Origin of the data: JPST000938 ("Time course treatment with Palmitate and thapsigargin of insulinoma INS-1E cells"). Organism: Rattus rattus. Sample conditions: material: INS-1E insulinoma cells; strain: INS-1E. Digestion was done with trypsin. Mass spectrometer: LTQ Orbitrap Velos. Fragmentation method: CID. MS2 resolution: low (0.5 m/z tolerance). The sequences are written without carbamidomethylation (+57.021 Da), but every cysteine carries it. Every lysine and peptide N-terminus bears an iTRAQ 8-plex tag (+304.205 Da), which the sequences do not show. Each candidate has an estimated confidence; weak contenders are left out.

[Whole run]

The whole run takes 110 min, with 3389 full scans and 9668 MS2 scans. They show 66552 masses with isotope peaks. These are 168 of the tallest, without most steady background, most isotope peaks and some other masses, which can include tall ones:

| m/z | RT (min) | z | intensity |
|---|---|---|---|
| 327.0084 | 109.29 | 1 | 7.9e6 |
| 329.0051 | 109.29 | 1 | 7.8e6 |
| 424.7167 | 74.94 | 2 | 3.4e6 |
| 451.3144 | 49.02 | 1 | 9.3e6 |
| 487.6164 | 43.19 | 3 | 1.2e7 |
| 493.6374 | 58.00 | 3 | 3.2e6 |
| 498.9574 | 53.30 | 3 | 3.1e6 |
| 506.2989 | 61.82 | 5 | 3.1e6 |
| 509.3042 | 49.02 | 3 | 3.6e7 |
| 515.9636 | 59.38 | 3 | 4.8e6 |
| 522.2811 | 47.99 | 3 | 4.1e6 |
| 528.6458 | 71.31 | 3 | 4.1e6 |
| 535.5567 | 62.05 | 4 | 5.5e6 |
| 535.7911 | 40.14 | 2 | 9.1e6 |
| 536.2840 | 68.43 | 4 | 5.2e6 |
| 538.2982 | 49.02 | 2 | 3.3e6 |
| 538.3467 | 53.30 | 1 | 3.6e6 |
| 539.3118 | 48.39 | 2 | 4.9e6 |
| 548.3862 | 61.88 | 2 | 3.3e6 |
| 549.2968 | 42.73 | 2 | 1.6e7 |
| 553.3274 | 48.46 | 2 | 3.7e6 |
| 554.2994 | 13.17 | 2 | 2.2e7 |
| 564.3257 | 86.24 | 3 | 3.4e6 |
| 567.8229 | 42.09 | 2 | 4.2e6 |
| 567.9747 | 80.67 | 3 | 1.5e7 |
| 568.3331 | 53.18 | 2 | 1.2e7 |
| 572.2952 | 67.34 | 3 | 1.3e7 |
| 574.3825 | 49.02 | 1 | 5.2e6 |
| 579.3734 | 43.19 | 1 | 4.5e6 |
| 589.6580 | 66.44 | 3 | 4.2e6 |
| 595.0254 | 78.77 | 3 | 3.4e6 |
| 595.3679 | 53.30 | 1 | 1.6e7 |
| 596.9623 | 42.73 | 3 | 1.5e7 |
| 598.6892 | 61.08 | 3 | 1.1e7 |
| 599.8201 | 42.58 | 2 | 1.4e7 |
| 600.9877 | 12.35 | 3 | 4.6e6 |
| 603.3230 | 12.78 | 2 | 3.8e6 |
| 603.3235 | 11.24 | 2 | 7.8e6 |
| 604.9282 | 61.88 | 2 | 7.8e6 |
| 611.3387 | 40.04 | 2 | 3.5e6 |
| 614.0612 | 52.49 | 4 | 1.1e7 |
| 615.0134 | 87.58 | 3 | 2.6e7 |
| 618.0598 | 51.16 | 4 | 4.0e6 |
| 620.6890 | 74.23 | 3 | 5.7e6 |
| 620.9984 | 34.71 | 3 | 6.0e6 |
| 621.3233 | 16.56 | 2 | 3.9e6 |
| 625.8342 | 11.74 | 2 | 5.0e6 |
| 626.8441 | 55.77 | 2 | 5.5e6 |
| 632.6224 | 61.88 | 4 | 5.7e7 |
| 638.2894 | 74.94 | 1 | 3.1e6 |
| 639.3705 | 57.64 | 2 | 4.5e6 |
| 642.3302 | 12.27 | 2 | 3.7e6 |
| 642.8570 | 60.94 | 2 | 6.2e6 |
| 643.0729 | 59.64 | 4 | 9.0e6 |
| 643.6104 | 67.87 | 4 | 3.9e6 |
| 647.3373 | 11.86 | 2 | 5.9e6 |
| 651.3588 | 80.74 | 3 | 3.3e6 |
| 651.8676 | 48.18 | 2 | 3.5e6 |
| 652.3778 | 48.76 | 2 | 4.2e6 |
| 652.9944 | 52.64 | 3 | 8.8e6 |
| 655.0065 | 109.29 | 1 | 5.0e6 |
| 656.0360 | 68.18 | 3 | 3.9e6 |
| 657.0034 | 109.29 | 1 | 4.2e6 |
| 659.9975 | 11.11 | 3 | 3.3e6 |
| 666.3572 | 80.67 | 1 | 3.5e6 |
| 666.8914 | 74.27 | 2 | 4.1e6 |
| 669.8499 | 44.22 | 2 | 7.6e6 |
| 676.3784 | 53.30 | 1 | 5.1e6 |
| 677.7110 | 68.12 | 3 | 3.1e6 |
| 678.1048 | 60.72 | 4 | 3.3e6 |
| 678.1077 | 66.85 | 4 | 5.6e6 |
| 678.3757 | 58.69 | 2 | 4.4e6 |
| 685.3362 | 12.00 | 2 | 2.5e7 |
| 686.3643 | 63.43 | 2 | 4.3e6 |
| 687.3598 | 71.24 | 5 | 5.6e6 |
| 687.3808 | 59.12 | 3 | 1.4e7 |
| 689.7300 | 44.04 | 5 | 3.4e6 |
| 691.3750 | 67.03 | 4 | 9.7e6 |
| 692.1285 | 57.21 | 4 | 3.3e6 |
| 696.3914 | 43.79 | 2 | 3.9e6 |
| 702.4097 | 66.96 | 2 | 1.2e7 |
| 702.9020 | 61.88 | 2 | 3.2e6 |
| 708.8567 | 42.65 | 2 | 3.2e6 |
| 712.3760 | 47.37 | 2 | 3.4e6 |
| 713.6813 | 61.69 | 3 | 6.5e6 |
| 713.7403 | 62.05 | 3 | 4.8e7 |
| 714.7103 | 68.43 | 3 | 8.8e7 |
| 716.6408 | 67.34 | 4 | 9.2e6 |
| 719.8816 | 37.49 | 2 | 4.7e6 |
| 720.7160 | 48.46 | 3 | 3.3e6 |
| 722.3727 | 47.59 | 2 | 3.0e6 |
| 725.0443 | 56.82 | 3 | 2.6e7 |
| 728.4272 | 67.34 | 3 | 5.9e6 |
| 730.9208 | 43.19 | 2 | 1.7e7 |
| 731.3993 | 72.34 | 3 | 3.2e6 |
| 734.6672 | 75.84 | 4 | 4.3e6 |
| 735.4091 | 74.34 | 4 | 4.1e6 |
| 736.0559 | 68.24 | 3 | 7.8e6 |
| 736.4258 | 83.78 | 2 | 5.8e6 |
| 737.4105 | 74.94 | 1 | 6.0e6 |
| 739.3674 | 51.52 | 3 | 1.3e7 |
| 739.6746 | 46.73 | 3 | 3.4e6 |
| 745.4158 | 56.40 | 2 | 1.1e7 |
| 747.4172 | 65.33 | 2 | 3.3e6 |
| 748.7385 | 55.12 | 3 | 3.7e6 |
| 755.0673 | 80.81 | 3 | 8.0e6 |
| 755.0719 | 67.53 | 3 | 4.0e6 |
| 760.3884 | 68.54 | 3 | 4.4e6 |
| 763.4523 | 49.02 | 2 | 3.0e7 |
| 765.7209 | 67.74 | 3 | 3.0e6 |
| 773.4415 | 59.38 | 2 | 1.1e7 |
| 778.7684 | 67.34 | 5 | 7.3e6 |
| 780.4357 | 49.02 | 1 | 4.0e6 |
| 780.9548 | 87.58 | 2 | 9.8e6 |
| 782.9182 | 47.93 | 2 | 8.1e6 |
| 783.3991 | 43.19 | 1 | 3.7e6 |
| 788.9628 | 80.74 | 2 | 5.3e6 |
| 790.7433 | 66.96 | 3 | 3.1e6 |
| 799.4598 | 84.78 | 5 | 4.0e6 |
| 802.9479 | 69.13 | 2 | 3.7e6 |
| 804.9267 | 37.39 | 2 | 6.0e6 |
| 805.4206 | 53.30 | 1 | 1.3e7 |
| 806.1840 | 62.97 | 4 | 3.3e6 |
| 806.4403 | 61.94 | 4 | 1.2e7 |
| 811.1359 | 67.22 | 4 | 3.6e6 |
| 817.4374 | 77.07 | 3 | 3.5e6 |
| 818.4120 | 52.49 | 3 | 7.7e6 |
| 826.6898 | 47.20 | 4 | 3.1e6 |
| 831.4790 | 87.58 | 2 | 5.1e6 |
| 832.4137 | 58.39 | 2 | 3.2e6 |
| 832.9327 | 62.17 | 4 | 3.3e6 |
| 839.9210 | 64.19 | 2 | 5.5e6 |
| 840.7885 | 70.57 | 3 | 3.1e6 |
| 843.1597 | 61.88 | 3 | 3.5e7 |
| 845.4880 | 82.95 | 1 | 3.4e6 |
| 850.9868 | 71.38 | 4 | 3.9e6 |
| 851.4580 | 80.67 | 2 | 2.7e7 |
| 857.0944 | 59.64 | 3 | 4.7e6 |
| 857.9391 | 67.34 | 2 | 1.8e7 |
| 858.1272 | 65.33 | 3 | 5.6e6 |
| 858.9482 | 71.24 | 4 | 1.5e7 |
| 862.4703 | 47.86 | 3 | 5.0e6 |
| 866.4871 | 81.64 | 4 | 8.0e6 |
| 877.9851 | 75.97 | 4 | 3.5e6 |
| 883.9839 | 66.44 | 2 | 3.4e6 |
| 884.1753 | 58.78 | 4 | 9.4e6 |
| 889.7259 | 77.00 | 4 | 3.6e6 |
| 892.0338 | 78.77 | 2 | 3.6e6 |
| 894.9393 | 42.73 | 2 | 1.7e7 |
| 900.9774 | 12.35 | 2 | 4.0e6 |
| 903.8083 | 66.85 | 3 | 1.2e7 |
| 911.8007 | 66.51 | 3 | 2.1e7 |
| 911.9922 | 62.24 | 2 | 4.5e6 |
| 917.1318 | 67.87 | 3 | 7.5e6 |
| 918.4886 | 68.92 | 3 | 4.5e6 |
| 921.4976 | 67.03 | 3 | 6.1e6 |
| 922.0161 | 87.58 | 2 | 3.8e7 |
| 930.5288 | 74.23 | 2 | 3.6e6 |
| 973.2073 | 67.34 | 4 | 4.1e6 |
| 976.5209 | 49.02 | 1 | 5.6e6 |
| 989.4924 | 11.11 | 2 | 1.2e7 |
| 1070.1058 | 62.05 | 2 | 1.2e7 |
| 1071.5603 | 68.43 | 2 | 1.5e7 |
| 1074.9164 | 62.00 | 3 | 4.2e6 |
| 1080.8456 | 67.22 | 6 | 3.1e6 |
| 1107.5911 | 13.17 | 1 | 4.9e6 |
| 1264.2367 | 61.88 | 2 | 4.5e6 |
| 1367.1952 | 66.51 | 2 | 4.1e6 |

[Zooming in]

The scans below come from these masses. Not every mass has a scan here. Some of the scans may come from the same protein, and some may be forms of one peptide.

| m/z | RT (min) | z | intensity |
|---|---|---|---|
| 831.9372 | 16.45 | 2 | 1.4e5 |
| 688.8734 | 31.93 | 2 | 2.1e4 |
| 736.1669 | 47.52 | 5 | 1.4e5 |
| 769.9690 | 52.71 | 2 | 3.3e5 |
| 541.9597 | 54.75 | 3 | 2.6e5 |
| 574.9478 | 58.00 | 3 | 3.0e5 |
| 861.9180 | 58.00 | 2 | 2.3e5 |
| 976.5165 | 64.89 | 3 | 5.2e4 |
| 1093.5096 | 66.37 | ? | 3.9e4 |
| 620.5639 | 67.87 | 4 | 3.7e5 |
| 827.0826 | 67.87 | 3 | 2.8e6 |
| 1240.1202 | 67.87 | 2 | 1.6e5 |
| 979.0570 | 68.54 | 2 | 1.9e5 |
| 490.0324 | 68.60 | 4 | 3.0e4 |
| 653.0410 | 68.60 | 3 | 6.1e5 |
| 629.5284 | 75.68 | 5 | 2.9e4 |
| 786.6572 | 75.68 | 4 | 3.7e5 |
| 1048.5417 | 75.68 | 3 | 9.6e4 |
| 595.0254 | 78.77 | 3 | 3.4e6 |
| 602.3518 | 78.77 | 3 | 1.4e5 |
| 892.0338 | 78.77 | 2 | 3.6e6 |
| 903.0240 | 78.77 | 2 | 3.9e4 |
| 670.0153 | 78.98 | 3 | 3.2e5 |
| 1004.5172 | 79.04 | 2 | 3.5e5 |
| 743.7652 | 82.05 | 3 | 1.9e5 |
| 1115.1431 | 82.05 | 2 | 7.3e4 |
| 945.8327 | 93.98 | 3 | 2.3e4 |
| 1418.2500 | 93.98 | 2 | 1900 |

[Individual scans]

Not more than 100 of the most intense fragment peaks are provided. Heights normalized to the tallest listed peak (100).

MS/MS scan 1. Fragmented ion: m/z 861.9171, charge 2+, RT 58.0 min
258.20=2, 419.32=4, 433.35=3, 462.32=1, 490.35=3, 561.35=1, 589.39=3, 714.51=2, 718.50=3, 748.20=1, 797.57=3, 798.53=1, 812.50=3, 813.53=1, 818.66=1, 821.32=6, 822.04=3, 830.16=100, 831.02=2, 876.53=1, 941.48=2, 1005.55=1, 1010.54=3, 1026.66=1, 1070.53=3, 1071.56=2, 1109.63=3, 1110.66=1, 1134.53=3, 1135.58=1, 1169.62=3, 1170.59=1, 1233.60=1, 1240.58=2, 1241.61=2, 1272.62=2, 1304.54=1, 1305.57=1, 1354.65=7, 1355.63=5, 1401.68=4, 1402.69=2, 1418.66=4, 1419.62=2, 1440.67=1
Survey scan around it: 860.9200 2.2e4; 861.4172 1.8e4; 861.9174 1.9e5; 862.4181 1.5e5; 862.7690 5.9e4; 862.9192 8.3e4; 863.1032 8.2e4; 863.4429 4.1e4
Suggested sequence: NAVEEYVYEM[Oxidation]R (confidence 0.99)
From: Heat shock 70 kDa protein 4 (Hspa4, O88600, Rattus norvegicus)
Identified fragments: 419.32 -> b1 | 433.35 -> y3-H2O | 462.32 -> a2 | 490.35 -> b2 | 589.39 -> b3 | 718.50 -> b4 | 1010.54 -> b6 | 1109.63 -> b7 | 1110.66 -> b7 isotope | 1134.53 -> y8 | 1135.58 -> y8 isotope | 1401.68 -> b9 | 1402.69 -> b9 isotope

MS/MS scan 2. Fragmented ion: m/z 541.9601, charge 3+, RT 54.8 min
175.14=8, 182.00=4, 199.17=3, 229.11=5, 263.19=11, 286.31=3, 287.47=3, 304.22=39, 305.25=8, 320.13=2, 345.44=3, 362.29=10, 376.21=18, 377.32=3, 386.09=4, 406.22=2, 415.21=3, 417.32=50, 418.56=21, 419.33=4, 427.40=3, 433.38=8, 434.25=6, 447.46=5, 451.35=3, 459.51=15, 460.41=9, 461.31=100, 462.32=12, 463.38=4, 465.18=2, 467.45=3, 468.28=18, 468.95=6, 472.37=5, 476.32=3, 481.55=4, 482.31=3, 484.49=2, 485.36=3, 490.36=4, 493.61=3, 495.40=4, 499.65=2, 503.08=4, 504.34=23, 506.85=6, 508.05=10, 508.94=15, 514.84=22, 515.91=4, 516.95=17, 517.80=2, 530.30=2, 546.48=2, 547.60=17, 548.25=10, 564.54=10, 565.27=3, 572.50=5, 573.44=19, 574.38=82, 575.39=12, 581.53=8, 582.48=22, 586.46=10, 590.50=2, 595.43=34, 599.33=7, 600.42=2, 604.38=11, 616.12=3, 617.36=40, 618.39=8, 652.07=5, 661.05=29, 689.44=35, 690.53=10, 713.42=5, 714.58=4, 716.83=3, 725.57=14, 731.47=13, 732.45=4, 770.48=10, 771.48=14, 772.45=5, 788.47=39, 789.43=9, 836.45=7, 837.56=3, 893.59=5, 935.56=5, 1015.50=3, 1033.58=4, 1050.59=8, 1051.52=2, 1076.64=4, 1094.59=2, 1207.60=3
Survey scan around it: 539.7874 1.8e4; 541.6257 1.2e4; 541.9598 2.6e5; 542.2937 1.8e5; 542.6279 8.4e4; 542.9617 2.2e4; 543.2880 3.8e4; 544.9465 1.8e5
Suggested sequence: GVIDM[Oxidation]GNSLIER (confidence 0.99)
From: Spectrin alpha chain, non-erythrocytic 1 (Sptan1, P16086, Rattus norvegicus)
Identified fragments: 175.14 -> y1 | 304.22 -> y2 | 362.29 -> b1 | 417.32 -> y3 | 433.38 -> a2 | 461.31 -> b2 | 462.32 -> b2 isotope | 468.28 -> y8++ | 504.34 -> b7++ | 516.95 -> y9-H2O++ | 530.30 -> y4 | 546.48 -> a3 | 548.25 -> b8++ | 573.44 -> y10-H2O++ | 574.38 -> b3 | 575.39 -> b3 isotope | 582.48 -> y10++ | 595.43 -> b9-H2O++ | 604.38 -> b9++ | 617.36 -> y5 | 618.39 -> y5 isotope | 661.05 -> b10++ | 689.44 -> b4 | 690.53 -> b4 isotope | 725.57 -> b11++ | 731.47 -> y6 | 732.45 -> y6 isotope | 770.48 -> y7-H2O | 788.47 -> y7 | 789.43 -> y7 isotope | 836.45 -> b5 | 837.56 -> b5 isotope | 893.59 -> b6 | 935.56 -> y8 | 1050.59 -> y9 | 1051.52 -> y9 isotope | 1094.59 -> b8 | 1207.60 -> b9

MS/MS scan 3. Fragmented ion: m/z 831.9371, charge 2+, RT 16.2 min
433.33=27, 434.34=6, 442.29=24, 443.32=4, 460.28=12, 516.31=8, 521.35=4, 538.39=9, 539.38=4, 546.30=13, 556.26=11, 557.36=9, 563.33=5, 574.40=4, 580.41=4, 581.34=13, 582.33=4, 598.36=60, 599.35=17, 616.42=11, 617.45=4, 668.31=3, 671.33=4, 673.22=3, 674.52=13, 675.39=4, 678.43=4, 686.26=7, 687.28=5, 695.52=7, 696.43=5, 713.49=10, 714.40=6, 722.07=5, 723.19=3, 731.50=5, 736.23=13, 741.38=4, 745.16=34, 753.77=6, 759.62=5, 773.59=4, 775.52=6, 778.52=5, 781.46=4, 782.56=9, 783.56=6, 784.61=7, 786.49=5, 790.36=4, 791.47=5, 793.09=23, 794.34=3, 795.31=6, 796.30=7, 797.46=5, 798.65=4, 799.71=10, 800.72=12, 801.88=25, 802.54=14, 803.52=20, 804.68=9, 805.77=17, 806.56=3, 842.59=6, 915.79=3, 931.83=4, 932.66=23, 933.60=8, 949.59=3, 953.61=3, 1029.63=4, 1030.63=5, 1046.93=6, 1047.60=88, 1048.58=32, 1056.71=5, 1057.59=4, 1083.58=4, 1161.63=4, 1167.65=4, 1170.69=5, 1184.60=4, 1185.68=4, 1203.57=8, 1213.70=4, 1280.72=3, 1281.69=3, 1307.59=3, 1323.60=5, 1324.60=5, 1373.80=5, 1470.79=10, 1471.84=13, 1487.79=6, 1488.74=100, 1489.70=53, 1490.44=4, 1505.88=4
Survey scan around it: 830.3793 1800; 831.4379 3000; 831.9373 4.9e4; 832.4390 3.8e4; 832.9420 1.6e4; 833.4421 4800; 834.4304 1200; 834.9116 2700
Suggested sequence: QLQEEDRGIDR (confidence 0.99)
From: Calcium uniporter protein (Mcu, A6K3V1, Rattus norvegicus)
Identified fragments: 433.33 -> b1 | 434.34 -> b1 isotope | 442.29 -> y4-H2O | 460.28 -> y4 | 546.30 -> b2 | 598.36 -> y5-H2O | 616.42 -> y5 | 617.45 -> y5 isotope | 674.52 -> b3 | 675.39 -> b3 isotope | 713.49 -> y6-H2O | 731.50 -> y6 | 745.16 -> b10++ | 775.52 -> a4 | 786.49 -> b4-NH3 | 803.52 -> b4 | 804.68 -> b4 isotope | 932.66 -> b5 | 933.60 -> b5 isotope | 1029.63 -> b6-H2O | 1030.63 -> b6-NH3 | 1047.60 -> b6 | 1048.58 -> b6 isotope | 1185.68 -> b7-H2O | 1213.70 -> y10-NH3 | 1373.80 -> b9 | 1470.79 -> b10-H2O | 1471.84 -> b10-NH3 | 1488.74 -> b10 | 1489.70 -> b10 isotope

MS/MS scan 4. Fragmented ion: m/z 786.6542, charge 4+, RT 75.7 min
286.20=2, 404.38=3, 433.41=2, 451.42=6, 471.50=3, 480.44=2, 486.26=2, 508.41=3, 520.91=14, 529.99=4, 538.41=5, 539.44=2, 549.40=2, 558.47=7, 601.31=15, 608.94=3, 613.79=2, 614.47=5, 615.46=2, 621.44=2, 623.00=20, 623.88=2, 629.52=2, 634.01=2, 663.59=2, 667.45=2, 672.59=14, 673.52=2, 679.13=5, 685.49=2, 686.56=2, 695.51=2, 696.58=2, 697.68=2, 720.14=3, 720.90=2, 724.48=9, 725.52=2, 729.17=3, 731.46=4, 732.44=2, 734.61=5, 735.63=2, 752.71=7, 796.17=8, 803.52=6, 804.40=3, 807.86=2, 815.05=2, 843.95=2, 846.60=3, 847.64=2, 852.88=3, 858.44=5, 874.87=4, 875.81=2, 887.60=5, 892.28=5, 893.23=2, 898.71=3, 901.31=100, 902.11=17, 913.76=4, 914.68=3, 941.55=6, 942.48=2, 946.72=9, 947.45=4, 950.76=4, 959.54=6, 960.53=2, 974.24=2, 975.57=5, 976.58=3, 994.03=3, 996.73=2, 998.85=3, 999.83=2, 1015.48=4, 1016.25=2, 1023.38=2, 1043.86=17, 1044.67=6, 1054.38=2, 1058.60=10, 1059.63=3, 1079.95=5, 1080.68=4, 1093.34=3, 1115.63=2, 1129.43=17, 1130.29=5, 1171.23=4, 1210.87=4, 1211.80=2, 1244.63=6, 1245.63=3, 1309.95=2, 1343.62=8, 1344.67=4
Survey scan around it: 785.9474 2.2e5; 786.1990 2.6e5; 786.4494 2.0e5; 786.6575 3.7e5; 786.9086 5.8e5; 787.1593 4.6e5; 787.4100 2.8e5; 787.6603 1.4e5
Suggested sequence: QM[Oxidation]DYTVGEVPISFVDRVYGESK (confidence 0.90)
From: Dolichol-phosphate mannosyltransferase subunit 1 (Dpm1, A6JXN5, Rattus norvegicus)
Identified fragments: 451.42 -> y1 | 538.41 -> y2 | 539.44 -> y2 isotope | 601.31 -> y13+++ | 623.00 -> b8++ | 672.59 -> b9++ | 724.48 -> y4 | 725.52 -> y4 isotope | 796.17 -> y11++ | 858.44 -> b4 | 887.60 -> y5 | 901.31 -> y13++ | 950.76 -> y14++ | 959.54 -> b5 | 960.53 -> b5 isotope | 1043.86 -> y16++ | 1058.60 -> b6 | 1059.63 -> b6 isotope | 1093.34 -> y17++ | 1115.63 -> b7 | 1129.43 -> b17++ | 1210.87 -> b18++ | 1244.63 -> b8 | 1245.63 -> b8 isotope | 1343.62 -> b9 | 1344.67 -> b9 isotope

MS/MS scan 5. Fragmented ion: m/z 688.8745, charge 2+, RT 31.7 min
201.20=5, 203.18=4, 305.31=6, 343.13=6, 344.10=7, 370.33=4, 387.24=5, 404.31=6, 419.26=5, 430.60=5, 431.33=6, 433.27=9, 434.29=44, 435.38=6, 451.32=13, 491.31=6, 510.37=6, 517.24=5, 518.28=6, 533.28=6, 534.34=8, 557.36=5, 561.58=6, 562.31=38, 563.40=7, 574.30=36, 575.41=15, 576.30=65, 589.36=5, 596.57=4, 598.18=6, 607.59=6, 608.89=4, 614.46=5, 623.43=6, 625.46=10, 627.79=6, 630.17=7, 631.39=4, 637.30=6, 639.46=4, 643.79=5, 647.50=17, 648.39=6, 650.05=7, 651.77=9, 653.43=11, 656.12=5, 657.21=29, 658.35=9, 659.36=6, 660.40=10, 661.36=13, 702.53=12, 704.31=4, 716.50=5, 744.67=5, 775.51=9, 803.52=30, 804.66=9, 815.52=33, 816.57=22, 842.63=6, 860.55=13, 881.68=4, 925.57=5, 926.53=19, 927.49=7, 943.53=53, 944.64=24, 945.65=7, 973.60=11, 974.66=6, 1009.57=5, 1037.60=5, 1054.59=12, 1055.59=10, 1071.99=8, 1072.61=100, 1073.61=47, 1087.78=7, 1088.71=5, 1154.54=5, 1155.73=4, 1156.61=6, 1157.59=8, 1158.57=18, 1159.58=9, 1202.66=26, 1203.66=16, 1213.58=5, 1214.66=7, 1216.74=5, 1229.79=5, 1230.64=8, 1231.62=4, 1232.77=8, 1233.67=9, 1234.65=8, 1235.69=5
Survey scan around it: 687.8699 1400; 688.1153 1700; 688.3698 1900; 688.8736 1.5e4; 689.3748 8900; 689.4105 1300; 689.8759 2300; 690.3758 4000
Suggested sequence: EQLQGLNDR (confidence 0.99)
From: Alpha-internexin (Ina, P23565, Rattus norvegicus) (or a close relative)
Identified fragments: 387.24 -> y3-NH3 | 404.31 -> y3 | 434.29 -> b1 | 435.38 -> b1 isotope | 517.24 -> y4 | 534.34 -> a2 | 557.36 -> y5-NH3 | 562.31 -> b2 | 563.40 -> b2 isotope | 574.30 -> y5 | 575.41 -> y5 isotope | 647.50 -> a3 | 702.53 -> y6 | 775.51 -> a4 | 803.52 -> b4 | 804.66 -> b4 isotope | 815.52 -> y7 | 816.57 -> y7 isotope | 860.55 -> b5 | 925.57 -> y8-H2O | 926.53 -> y8-NH3 | 927.49 -> y8-NH3 isotope | 943.53 -> y8 | 944.64 -> y8 isotope | 973.60 -> b6 | 974.66 -> b6 isotope | 1087.78 -> b7 | 1088.71 -> b7 isotope | 1202.66 -> b8 | 1203.66 -> b8 isotope

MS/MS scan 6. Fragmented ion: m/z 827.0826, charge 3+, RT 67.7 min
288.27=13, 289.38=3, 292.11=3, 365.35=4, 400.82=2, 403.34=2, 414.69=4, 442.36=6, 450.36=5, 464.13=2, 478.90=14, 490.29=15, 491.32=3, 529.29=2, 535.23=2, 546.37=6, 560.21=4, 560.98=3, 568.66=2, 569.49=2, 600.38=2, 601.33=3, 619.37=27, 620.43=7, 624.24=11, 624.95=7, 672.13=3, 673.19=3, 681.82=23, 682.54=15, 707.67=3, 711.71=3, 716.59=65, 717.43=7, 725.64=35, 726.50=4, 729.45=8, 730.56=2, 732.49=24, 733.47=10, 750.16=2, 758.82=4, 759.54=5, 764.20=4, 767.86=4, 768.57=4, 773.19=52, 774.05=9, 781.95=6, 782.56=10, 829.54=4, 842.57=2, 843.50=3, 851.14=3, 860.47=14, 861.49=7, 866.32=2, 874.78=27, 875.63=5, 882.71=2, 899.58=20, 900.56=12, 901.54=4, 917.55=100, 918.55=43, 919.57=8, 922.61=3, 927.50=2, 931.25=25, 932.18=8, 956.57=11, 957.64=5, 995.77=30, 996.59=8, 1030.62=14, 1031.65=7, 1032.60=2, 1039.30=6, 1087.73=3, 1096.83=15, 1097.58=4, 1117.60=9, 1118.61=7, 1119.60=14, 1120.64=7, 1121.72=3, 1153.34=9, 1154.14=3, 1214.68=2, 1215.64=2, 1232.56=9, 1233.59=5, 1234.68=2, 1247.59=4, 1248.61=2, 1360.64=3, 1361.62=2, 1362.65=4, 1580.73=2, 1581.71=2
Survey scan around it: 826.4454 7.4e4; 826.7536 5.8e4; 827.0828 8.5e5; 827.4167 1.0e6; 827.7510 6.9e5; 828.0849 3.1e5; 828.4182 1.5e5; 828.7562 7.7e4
Suggested sequence: HSAEVAGYQDSIGQLESDLR (confidence 0.99)
From: Alpha-internexin (Ina, P23565, Rattus norvegicus)
Identified fragments: 288.27 -> y2 | 365.35 -> b4++ | 403.34 -> y3 | 442.36 -> b1 | 478.90 -> b7++ | 490.29 -> y4 | 491.32 -> y4 isotope | 529.29 -> b2 | 600.38 -> b3 | 601.33 -> y5-H2O | 619.37 -> y5 | 620.43 -> y5 isotope | 624.24 -> b9++ | 681.82 -> b10++ | 716.59 -> b11-H2O++ | 725.64 -> b11++ | 729.45 -> b4 | 730.56 -> b4 isotope | 732.49 -> y6 | 733.47 -> y6 isotope | 773.19 -> b12-H2O++ | 842.57 -> y7-H2O | 843.50 -> y7-NH3 | 860.47 -> y7 | 861.49 -> y7 isotope | 874.78 -> b14++ | 899.58 -> b6 | 900.56 -> b6 isotope | 917.55 -> y8 | 918.55 -> y8 isotope | 931.25 -> b15++ | 956.57 -> b7 | 957.64 -> b7 isotope | 995.77 -> b16++ | 1030.62 -> y9 | 1031.65 -> y9 isotope | 1039.30 -> b17++ | 1096.83 -> b18++ | 1117.60 -> y10 | 1118.61 -> y10 isotope | 1119.60 -> b8 | 1120.64 -> b8 isotope | 1153.34 -> b19++ | 1215.64 -> y11-NH3 | 1232.56 -> y11 | 1233.59 -> y11 isotope | 1247.59 -> b9 | 1248.61 -> b9 isotope | 1360.64 -> y12 | 1361.62 -> y12 isotope | 1362.65 -> b10 | 1580.73 -> y14

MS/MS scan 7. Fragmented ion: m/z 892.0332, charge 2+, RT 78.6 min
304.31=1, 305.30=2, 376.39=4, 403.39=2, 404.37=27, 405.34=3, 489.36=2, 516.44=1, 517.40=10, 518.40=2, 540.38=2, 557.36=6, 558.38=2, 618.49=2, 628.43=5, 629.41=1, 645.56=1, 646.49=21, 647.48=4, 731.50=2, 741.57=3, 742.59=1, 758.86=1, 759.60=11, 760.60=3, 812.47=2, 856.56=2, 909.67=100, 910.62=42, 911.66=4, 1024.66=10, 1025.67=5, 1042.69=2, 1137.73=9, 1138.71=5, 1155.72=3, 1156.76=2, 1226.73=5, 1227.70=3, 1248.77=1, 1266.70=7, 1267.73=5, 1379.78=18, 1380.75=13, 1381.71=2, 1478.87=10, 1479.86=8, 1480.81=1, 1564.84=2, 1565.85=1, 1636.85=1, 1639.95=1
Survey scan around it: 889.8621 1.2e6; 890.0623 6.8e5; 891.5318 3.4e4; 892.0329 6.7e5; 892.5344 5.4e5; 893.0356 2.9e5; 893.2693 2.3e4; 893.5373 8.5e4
Suggested sequence: VLELDPALAPVVSR (confidence 0.99)
From: AH receptor-interacting protein (Aip, Q5FWY5, Rattus norvegicus)
Identified fragments: 376.39 -> a1 | 404.37 -> b1 | 405.34 -> b1 isotope | 517.40 -> b2 | 518.40 -> b2 isotope | 557.36 -> y5 | 558.38 -> y5 isotope | 618.49 -> a3 | 646.49 -> b3 | 647.48 -> b3 isotope | 759.60 -> b4 | 760.60 -> b4 isotope | 856.56 -> b5-H2O | 909.67 -> y9 | 910.62 -> y9 isotope | 1024.66 -> y10 | 1042.69 -> b7 | 1137.73 -> y11 | 1138.71 -> y11 isotope | 1155.72 -> b8 | 1156.76 -> b8 isotope | 1226.73 -> b9 | 1227.70 -> b9 isotope | 1248.77 -> y12-H2O | 1266.70 -> y12 | 1267.73 -> y12 isotope | 1379.78 -> y13 | 1380.75 -> y13 isotope

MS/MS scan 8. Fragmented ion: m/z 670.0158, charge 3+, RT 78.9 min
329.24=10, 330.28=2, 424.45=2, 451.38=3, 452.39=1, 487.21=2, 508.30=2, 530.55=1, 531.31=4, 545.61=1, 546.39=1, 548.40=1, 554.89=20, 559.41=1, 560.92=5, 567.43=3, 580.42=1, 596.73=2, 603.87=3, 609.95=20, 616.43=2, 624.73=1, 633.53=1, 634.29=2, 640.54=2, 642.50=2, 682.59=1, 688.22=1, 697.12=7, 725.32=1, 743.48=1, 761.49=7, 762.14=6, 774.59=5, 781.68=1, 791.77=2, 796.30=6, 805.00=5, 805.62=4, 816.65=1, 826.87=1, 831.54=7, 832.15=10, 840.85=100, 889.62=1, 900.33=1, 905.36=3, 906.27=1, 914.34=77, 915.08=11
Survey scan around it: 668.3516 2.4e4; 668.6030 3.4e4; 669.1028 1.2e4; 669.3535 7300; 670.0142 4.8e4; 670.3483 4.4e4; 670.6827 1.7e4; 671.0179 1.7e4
Suggested sequence: ASLDRPFTSLESAFY (confidence 0.99)
From: Dolichyl-diphosphooligosaccharide--protein glycosyltransferase subunit 2 (Rpn2, P25235, Rattus norvegicus)
Identified fragments: 329.24 -> y2 | 424.45 -> b5++ | 640.54 -> b9++ | 697.12 -> b10++ | 761.49 -> b11++ | 805.00 -> b12++ | 831.54 -> b13-H2O++ | 840.85 -> b13++ | 914.34 -> b14++

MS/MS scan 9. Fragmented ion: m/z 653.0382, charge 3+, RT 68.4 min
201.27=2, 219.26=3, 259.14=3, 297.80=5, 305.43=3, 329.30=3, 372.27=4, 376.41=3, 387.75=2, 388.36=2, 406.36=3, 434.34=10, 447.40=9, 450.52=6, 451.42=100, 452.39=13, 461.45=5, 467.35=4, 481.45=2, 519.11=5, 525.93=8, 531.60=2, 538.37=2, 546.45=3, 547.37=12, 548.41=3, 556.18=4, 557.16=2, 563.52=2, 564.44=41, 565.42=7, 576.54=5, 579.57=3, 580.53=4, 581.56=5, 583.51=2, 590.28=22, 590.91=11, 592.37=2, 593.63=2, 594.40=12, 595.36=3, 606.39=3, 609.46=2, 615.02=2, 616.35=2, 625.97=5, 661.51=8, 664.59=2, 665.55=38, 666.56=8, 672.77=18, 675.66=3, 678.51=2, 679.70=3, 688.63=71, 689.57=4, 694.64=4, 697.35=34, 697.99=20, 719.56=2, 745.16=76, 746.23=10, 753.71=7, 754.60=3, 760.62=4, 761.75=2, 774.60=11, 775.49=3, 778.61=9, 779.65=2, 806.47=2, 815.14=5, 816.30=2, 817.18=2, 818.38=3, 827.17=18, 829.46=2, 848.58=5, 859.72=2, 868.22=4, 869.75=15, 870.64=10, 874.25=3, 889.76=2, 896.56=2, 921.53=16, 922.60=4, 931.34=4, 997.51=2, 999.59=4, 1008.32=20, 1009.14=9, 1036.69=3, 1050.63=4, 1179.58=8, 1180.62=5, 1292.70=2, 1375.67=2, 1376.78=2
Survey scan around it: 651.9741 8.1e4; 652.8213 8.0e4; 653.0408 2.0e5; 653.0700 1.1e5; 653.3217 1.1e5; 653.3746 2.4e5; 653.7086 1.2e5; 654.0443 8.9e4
Suggested sequence: ECSHITFLTIK (confidence 0.90)
From: Carboxypeptidase (Ctsa, A6JXC2, Rattus norvegicus)
Identified fragments: 406.36 -> a1 | 434.34 -> b1 | 451.42 -> y1 | 452.39 -> y1 isotope | 546.45 -> y2-H2O | 547.37 -> y2-NH3 | 548.41 -> y2-NH3 isotope | 564.44 -> y2 | 565.42 -> y2 isotope | 590.28 -> b7++ | 594.40 -> b2 | 595.36 -> b2 isotope | 665.55 -> y3 | 666.56 -> y3 isotope | 688.63 -> b9-H2O++ | 697.35 -> b9++ | 745.16 -> b10-H2O++ | 760.62 -> y4-H2O | 761.75 -> y4-H2O isotope | 778.61 -> y4 | 779.65 -> y4 isotope | 818.38 -> b4 | 1179.58 -> b7 | 1180.62 -> b7 isotope | 1292.70 -> b8

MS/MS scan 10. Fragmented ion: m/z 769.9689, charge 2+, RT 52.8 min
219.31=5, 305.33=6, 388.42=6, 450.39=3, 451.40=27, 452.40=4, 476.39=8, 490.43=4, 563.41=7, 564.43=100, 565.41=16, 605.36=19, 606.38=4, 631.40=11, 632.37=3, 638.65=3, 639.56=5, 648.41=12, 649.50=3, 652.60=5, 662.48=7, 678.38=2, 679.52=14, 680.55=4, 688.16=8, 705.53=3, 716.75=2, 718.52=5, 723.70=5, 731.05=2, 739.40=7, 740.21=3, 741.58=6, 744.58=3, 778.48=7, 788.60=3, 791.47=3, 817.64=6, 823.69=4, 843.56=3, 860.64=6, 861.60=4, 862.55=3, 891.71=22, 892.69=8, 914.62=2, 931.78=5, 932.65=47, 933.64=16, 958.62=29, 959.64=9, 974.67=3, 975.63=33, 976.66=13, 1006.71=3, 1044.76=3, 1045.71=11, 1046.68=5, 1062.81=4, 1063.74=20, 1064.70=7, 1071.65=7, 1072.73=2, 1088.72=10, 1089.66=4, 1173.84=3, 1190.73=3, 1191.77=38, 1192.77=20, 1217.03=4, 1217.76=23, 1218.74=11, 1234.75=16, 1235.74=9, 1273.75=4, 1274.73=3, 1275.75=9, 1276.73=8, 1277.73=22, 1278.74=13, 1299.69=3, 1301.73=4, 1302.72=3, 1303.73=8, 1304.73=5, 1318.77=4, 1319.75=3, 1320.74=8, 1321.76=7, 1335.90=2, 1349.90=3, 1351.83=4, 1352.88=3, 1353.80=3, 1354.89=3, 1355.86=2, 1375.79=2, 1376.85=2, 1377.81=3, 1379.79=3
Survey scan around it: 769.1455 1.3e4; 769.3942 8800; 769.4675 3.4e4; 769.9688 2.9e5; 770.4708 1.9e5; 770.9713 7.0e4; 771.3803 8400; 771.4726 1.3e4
Suggested sequence: NNDLTLLK (confidence 0.35) / NNDITLLK (confidence 0.35)
From: Proteasome 20S subunit beta 10 (Ctrl, G3V8J3, Rattus norvegicus), if the peptide is right
Identified fragments, assuming the first: 451.40 -> y1 | 452.40 -> y1 isotope | 564.43 -> y2 | 565.41 -> y2 isotope | 631.40 -> b3-NH3 | 632.37 -> b3-NH3 isotope | 648.41 -> b3 | 649.50 -> b3 isotope | 862.55 -> b5 | 891.71 -> y5 | 892.69 -> y5 isotope | 958.62 -> b6-NH3 | 959.64 -> b6-NH3 isotope | 975.63 -> b6 | 976.66 -> b6 isotope | 1006.71 -> y6 | 1071.65 -> b7-NH3 | 1072.73 -> b7-NH3 isotope | 1088.72 -> b7 | 1089.66 -> b7 isotope

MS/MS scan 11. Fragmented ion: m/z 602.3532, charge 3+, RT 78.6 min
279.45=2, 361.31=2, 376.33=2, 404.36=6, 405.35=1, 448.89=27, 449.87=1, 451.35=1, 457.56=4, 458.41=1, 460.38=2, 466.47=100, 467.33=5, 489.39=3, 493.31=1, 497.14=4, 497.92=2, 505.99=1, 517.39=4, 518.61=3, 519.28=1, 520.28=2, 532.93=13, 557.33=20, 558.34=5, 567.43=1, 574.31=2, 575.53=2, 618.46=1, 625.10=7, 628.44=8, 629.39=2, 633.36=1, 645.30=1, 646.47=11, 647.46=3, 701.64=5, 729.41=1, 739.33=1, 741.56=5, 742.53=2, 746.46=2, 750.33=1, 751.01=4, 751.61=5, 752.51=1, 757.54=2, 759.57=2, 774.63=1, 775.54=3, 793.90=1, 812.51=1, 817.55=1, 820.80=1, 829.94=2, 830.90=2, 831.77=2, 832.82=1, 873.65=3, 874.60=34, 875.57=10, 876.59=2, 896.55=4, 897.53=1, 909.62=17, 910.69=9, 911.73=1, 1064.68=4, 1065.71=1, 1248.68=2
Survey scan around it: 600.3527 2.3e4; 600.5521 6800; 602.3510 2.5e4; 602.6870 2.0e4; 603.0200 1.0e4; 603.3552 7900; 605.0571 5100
Against scan 7, this peptide measures about 21.99 Da heavier. The peaks in common include scan 7's b1, b2, b3, y5 and y9. Moved by the same mass: that scan's b7 to 1064.68.
Suggested sequence: VLELDPALAPVVSR with a sodium ion in place of a proton (+21.982 Da) (unlocalised) (confidence 0.90)
From: AH receptor-interacting protein (Aip, Q5FWY5, Rattus norvegicus)
Identified fragments: 279.45 -> y5++ | 361.31 -> y3 | 404.36 -> b1 | 405.35 -> b1 isotope | 448.89 -> b5++ | 489.39 -> a2 | 517.39 -> b2 | 532.93 -> b7++ | 557.33 -> y5 | 558.34 -> y5 isotope | 625.10 -> b9++ | 646.47 -> b3 | 647.46 -> b3 isotope | 701.64 -> y13++ | 896.55 -> b5 | 897.53 -> b5 isotope | 909.62 -> y9 | 910.69 -> y9 isotope | 1064.68 -> b7 | 1065.71 -> b7 isotope

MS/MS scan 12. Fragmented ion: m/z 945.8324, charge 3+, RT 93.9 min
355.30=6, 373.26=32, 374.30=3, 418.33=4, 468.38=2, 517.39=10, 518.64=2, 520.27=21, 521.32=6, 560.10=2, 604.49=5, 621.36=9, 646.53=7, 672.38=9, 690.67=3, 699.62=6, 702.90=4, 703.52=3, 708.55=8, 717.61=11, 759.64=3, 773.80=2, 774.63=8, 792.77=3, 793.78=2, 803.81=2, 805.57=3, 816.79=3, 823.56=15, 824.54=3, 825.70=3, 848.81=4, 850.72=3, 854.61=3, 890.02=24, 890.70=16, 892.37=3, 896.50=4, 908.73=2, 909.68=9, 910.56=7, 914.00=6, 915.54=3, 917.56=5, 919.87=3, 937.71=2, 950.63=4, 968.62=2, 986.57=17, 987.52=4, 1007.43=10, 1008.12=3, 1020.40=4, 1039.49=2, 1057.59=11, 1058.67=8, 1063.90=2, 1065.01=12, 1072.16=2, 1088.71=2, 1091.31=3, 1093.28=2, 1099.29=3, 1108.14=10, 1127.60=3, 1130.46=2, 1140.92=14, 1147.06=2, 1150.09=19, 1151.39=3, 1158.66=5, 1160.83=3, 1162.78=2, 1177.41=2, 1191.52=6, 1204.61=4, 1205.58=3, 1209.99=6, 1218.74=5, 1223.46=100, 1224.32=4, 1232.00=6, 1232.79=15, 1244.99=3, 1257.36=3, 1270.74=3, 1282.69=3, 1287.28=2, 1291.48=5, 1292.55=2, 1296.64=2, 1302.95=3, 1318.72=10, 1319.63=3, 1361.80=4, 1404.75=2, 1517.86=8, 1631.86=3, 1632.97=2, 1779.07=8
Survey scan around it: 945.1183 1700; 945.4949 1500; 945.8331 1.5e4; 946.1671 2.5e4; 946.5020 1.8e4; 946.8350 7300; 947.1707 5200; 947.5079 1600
Suggested sequence: LVSIGYPQELLNFAYDSTFPTR (confidence 0.99)
From: Cytosolic purine 5'-nucleotidase (Nt5c2, D3ZMY7, Rattus norvegicus)
Identified fragments: 373.26 -> y3 | 374.30 -> y3 isotope | 418.33 -> b1 | 517.39 -> b2 | 520.27 -> y4 | 521.32 -> y4 isotope | 604.49 -> b3 | 621.36 -> y5 | 699.62 -> b4-H2O | 708.55 -> y6 | 717.61 -> b4 | 759.64 -> b11++ | 774.63 -> b5 | 805.57 -> y7-H2O | 823.56 -> y7 | 824.54 -> y7 isotope | 890.02 -> b13++ | 909.68 -> a6 | 937.71 -> b6 | 968.62 -> y8-H2O | 986.57 -> y8 | 987.52 -> y8 isotope | 1007.43 -> b15++ | 1057.59 -> y9 | 1058.67 -> y9 isotope | 1065.01 -> b16++ | 1150.09 -> b18-H2O++ or b18-NH3++ | 1158.66 -> b18++ | 1162.78 -> b8 | 1204.61 -> y10 | 1205.58 -> y10 isotope | 1223.46 -> b19-H2O++ | 1318.72 -> y11 | 1319.63 -> y11 isotope | 1779.07 -> b13

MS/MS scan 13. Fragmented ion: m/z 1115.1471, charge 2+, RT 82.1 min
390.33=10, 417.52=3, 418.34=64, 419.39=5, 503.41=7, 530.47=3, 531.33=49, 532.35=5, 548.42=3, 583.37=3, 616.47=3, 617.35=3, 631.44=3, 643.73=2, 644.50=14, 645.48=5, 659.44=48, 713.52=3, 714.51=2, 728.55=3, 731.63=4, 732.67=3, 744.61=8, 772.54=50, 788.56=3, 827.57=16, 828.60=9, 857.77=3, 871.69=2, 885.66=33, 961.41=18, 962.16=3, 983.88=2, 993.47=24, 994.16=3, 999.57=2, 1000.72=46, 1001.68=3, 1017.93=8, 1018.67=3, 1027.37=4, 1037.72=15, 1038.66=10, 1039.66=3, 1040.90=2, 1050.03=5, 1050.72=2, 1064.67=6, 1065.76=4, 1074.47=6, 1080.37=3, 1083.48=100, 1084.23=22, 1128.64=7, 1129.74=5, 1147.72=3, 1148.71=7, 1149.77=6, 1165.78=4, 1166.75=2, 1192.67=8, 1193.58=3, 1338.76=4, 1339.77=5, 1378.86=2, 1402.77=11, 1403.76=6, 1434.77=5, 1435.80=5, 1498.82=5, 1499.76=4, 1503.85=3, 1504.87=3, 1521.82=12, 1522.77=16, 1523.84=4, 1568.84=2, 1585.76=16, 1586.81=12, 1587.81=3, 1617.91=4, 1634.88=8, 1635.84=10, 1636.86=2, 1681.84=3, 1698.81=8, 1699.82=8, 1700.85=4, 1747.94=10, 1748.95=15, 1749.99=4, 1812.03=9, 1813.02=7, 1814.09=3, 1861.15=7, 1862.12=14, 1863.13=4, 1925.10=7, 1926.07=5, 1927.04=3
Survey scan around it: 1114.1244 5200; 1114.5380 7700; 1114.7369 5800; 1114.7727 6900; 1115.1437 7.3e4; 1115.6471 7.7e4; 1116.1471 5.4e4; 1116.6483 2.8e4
Suggested sequence: LLISGM[Oxidation]EQPLPLRTDLI (confidence 0.99)
From: Stimulator of interferon genes protein (Sting1, F1M391, Rattus norvegicus)
Identified fragments: 390.33 -> a1 | 418.34 -> b1 | 419.39 -> b1 isotope | 503.41 -> a2 | 531.33 -> b2 | 532.35 -> b2 isotope | 583.37 -> y10++ | 616.47 -> a3 | 644.50 -> b3 | 645.48 -> b3 isotope | 731.63 -> b4 | 788.56 -> b5 | 827.57 -> y7 | 828.60 -> y7 isotope | 993.47 -> b15++ | 1037.72 -> y9 | 1038.66 -> y9 isotope | 1064.67 -> b7 | 1065.76 -> b7 isotope | 1147.72 -> y10-H2O | 1148.71 -> y10-NH3 | 1149.77 -> y10-NH3 isotope | 1165.78 -> y10 | 1166.75 -> y10 isotope | 1192.67 -> b8 | 1193.58 -> b8 isotope | 1402.77 -> b10 | 1403.76 -> b10 isotope | 1498.82 -> y13 | 1568.84 -> y14-NH3 | 1585.76 -> y14 | 1586.81 -> y14 isotope | 1681.84 -> y15-NH3 | 1698.81 -> y15 | 1699.82 -> y15 isotope | 1812.03 -> y16 | 1813.02 -> y16 isotope

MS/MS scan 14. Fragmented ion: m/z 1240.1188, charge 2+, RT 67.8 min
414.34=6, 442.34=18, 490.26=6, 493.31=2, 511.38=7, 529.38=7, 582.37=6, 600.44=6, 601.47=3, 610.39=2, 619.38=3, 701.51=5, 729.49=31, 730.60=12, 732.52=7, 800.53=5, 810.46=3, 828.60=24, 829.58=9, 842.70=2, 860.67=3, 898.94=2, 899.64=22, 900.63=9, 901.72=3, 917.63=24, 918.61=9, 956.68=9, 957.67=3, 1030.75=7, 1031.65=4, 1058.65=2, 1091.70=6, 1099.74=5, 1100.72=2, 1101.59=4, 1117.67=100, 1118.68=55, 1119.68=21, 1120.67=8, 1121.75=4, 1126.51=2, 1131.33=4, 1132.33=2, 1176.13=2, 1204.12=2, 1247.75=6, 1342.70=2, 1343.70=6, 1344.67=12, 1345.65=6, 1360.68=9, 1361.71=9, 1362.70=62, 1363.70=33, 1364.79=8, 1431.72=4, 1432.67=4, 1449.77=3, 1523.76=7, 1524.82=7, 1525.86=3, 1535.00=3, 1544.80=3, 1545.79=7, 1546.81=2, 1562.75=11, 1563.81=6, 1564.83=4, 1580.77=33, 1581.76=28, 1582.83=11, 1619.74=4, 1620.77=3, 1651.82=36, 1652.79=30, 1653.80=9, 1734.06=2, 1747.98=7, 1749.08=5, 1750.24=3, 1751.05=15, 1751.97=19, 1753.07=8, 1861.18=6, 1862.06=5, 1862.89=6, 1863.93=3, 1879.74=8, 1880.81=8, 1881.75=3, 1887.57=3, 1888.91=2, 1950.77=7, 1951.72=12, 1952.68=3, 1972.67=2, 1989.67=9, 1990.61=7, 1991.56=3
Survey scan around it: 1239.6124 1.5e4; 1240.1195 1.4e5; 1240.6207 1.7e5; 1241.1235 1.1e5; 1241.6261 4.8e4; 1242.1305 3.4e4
Same neutral mass as scan 6, in a different charge state and at about the same time. Recurring here: scan 6's y5, y6, y7, y8, y9, y10, y12 and y14.
Suggested sequence: HSAEVAGYQDSIGQLESDLR (confidence 0.99)
From: Alpha-internexin (Ina, P23565, Rattus norvegicus)
Identified fragments: 414.34 -> a1 | 442.34 -> b1 | 490.26 -> y4 | 511.38 -> b2-H2O | 529.38 -> b2 | 582.37 -> b3-H2O | 600.44 -> b3 | 619.38 -> y5 | 701.51 -> a4 | 729.49 -> b4 | 730.60 -> b4 isotope | 732.52 -> y6 | 800.53 -> a5 | 828.60 -> b5 | 829.58 -> b5 isotope | 860.67 -> y7 | 899.64 -> b6 | 900.63 -> b6 isotope | 917.63 -> y8 | 918.61 -> y8 isotope | 956.68 -> b7 | 957.67 -> b7 isotope | 1030.75 -> y9 | 1031.65 -> y9 isotope | 1091.70 -> a8 | 1099.74 -> y10-H2O | 1101.59 -> b8-H2O | 1117.67 -> y10 | 1118.68 -> y10 isotope | 1247.75 -> b9 | 1342.70 -> y12-H2O | 1343.70 -> y12-NH3 | 1344.67 -> b10-H2O | 1360.68 -> y12 | 1361.71 -> y12 isotope | 1362.70 -> b10 | 1363.70 -> b10 isotope | 1431.72 -> b11-H2O | 1432.67 -> b11-NH3 | 1449.77 -> b11 | 1523.76 -> y13 | 1524.82 -> y13 isotope | 1544.80 -> b12-H2O | 1545.79 -> b12-NH3 | 1546.81 -> b12-NH3 isotope | 1562.75 -> b12 or y14-H2O | 1580.77 -> y14 | 1581.76 -> y14 isotope | 1619.74 -> b13 | 1620.77 -> b13 isotope | 1651.82 -> y15 | 1652.79 -> y15 isotope | 1747.98 -> b14 | 1749.08 -> b14 isotope | 1751.05 -> y16 | 1751.97 -> y16 isotope | 1861.18 -> b15 | 1879.74 -> y17 | 1880.81 -> y17 isotope

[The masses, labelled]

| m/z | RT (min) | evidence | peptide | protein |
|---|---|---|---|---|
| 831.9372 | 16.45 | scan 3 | QLQEEDRGIDR | Mcu |
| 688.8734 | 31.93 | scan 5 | EQLQGLNDR | Ina (or a close relative) |
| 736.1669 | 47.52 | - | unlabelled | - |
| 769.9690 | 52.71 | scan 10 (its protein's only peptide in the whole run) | NNDLTLLK (only a guess) | Ctrl, if the peptide is right (rests on one peptide) |
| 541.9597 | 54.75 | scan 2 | GVIDM[Oxidation]GNSLIER | Sptan1 |
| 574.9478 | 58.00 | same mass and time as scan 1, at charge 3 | NAVEEYVYEM[Oxidation]R | Hspa4 |
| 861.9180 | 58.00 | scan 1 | NAVEEYVYEM[Oxidation]R | Hspa4 |
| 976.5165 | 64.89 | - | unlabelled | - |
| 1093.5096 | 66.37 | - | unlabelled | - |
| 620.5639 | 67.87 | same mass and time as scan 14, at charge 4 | HSAEVAGYQDSIGQLESDLR | Ina |
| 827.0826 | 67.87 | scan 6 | HSAEVAGYQDSIGQLESDLR | Ina |
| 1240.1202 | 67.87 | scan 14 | HSAEVAGYQDSIGQLESDLR | Ina |
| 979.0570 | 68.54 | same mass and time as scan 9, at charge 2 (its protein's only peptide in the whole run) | ECSHITFLTIK | Ctsa (rests on one peptide) |
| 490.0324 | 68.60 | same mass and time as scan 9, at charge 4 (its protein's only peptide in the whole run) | ECSHITFLTIK | Ctsa (rests on one peptide) |
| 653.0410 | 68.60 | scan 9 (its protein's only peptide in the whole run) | ECSHITFLTIK | Ctsa (rests on one peptide) |
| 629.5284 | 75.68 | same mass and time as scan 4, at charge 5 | QM[Oxidation]DYTVGEVPISFVDRVYGESK | Dpm1 |
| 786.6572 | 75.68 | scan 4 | QM[Oxidation]DYTVGEVPISFVDRVYGESK | Dpm1 |
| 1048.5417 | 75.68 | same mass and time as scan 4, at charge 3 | QM[Oxidation]DYTVGEVPISFVDRVYGESK | Dpm1 |
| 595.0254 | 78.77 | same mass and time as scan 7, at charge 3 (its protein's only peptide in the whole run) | VLELDPALAPVVSR | Aip (rests on one peptide) |
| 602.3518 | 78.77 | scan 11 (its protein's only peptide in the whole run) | VLELDPALAPVVSR and a sodium ion in place of a proton (+21.982 Da), position not fixed by the fragments | Aip (rests on one peptide) |
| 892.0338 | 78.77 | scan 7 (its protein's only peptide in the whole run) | VLELDPALAPVVSR | Aip (rests on one peptide) |
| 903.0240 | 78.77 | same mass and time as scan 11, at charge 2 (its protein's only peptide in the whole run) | VLELDPALAPVVSR and a sodium ion in place of a proton (+21.982 Da), position not fixed by the fragments | Aip (rests on one peptide) |
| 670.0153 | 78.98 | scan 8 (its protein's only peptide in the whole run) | ASLDRPFTSLESAFY | Rpn2 (rests on one peptide) |
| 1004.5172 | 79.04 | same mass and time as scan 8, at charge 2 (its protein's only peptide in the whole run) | ASLDRPFTSLESAFY | Rpn2 (rests on one peptide) |
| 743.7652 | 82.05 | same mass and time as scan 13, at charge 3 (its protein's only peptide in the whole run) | LLISGM[Oxidation]EQPLPLRTDLI | Sting1 (rests on one peptide) |
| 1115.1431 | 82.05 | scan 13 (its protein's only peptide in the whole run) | LLISGM[Oxidation]EQPLPLRTDLI | Sting1 (rests on one peptide) |
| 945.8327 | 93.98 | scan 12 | LVSIGYPQELLNFAYDSTFPTR | Nt5c2 |
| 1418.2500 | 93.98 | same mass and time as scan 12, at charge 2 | LVSIGYPQELLNFAYDSTFPTR | Nt5c2 |

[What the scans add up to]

- Scans 5, 6 and 14: 2 peptides of Alpha-internexin (Ina, P23565, Rattus norvegicus). These scans cover residues 96-104 and 347-366 of its 505 residues. 1 of the peptides could also come from a close relative.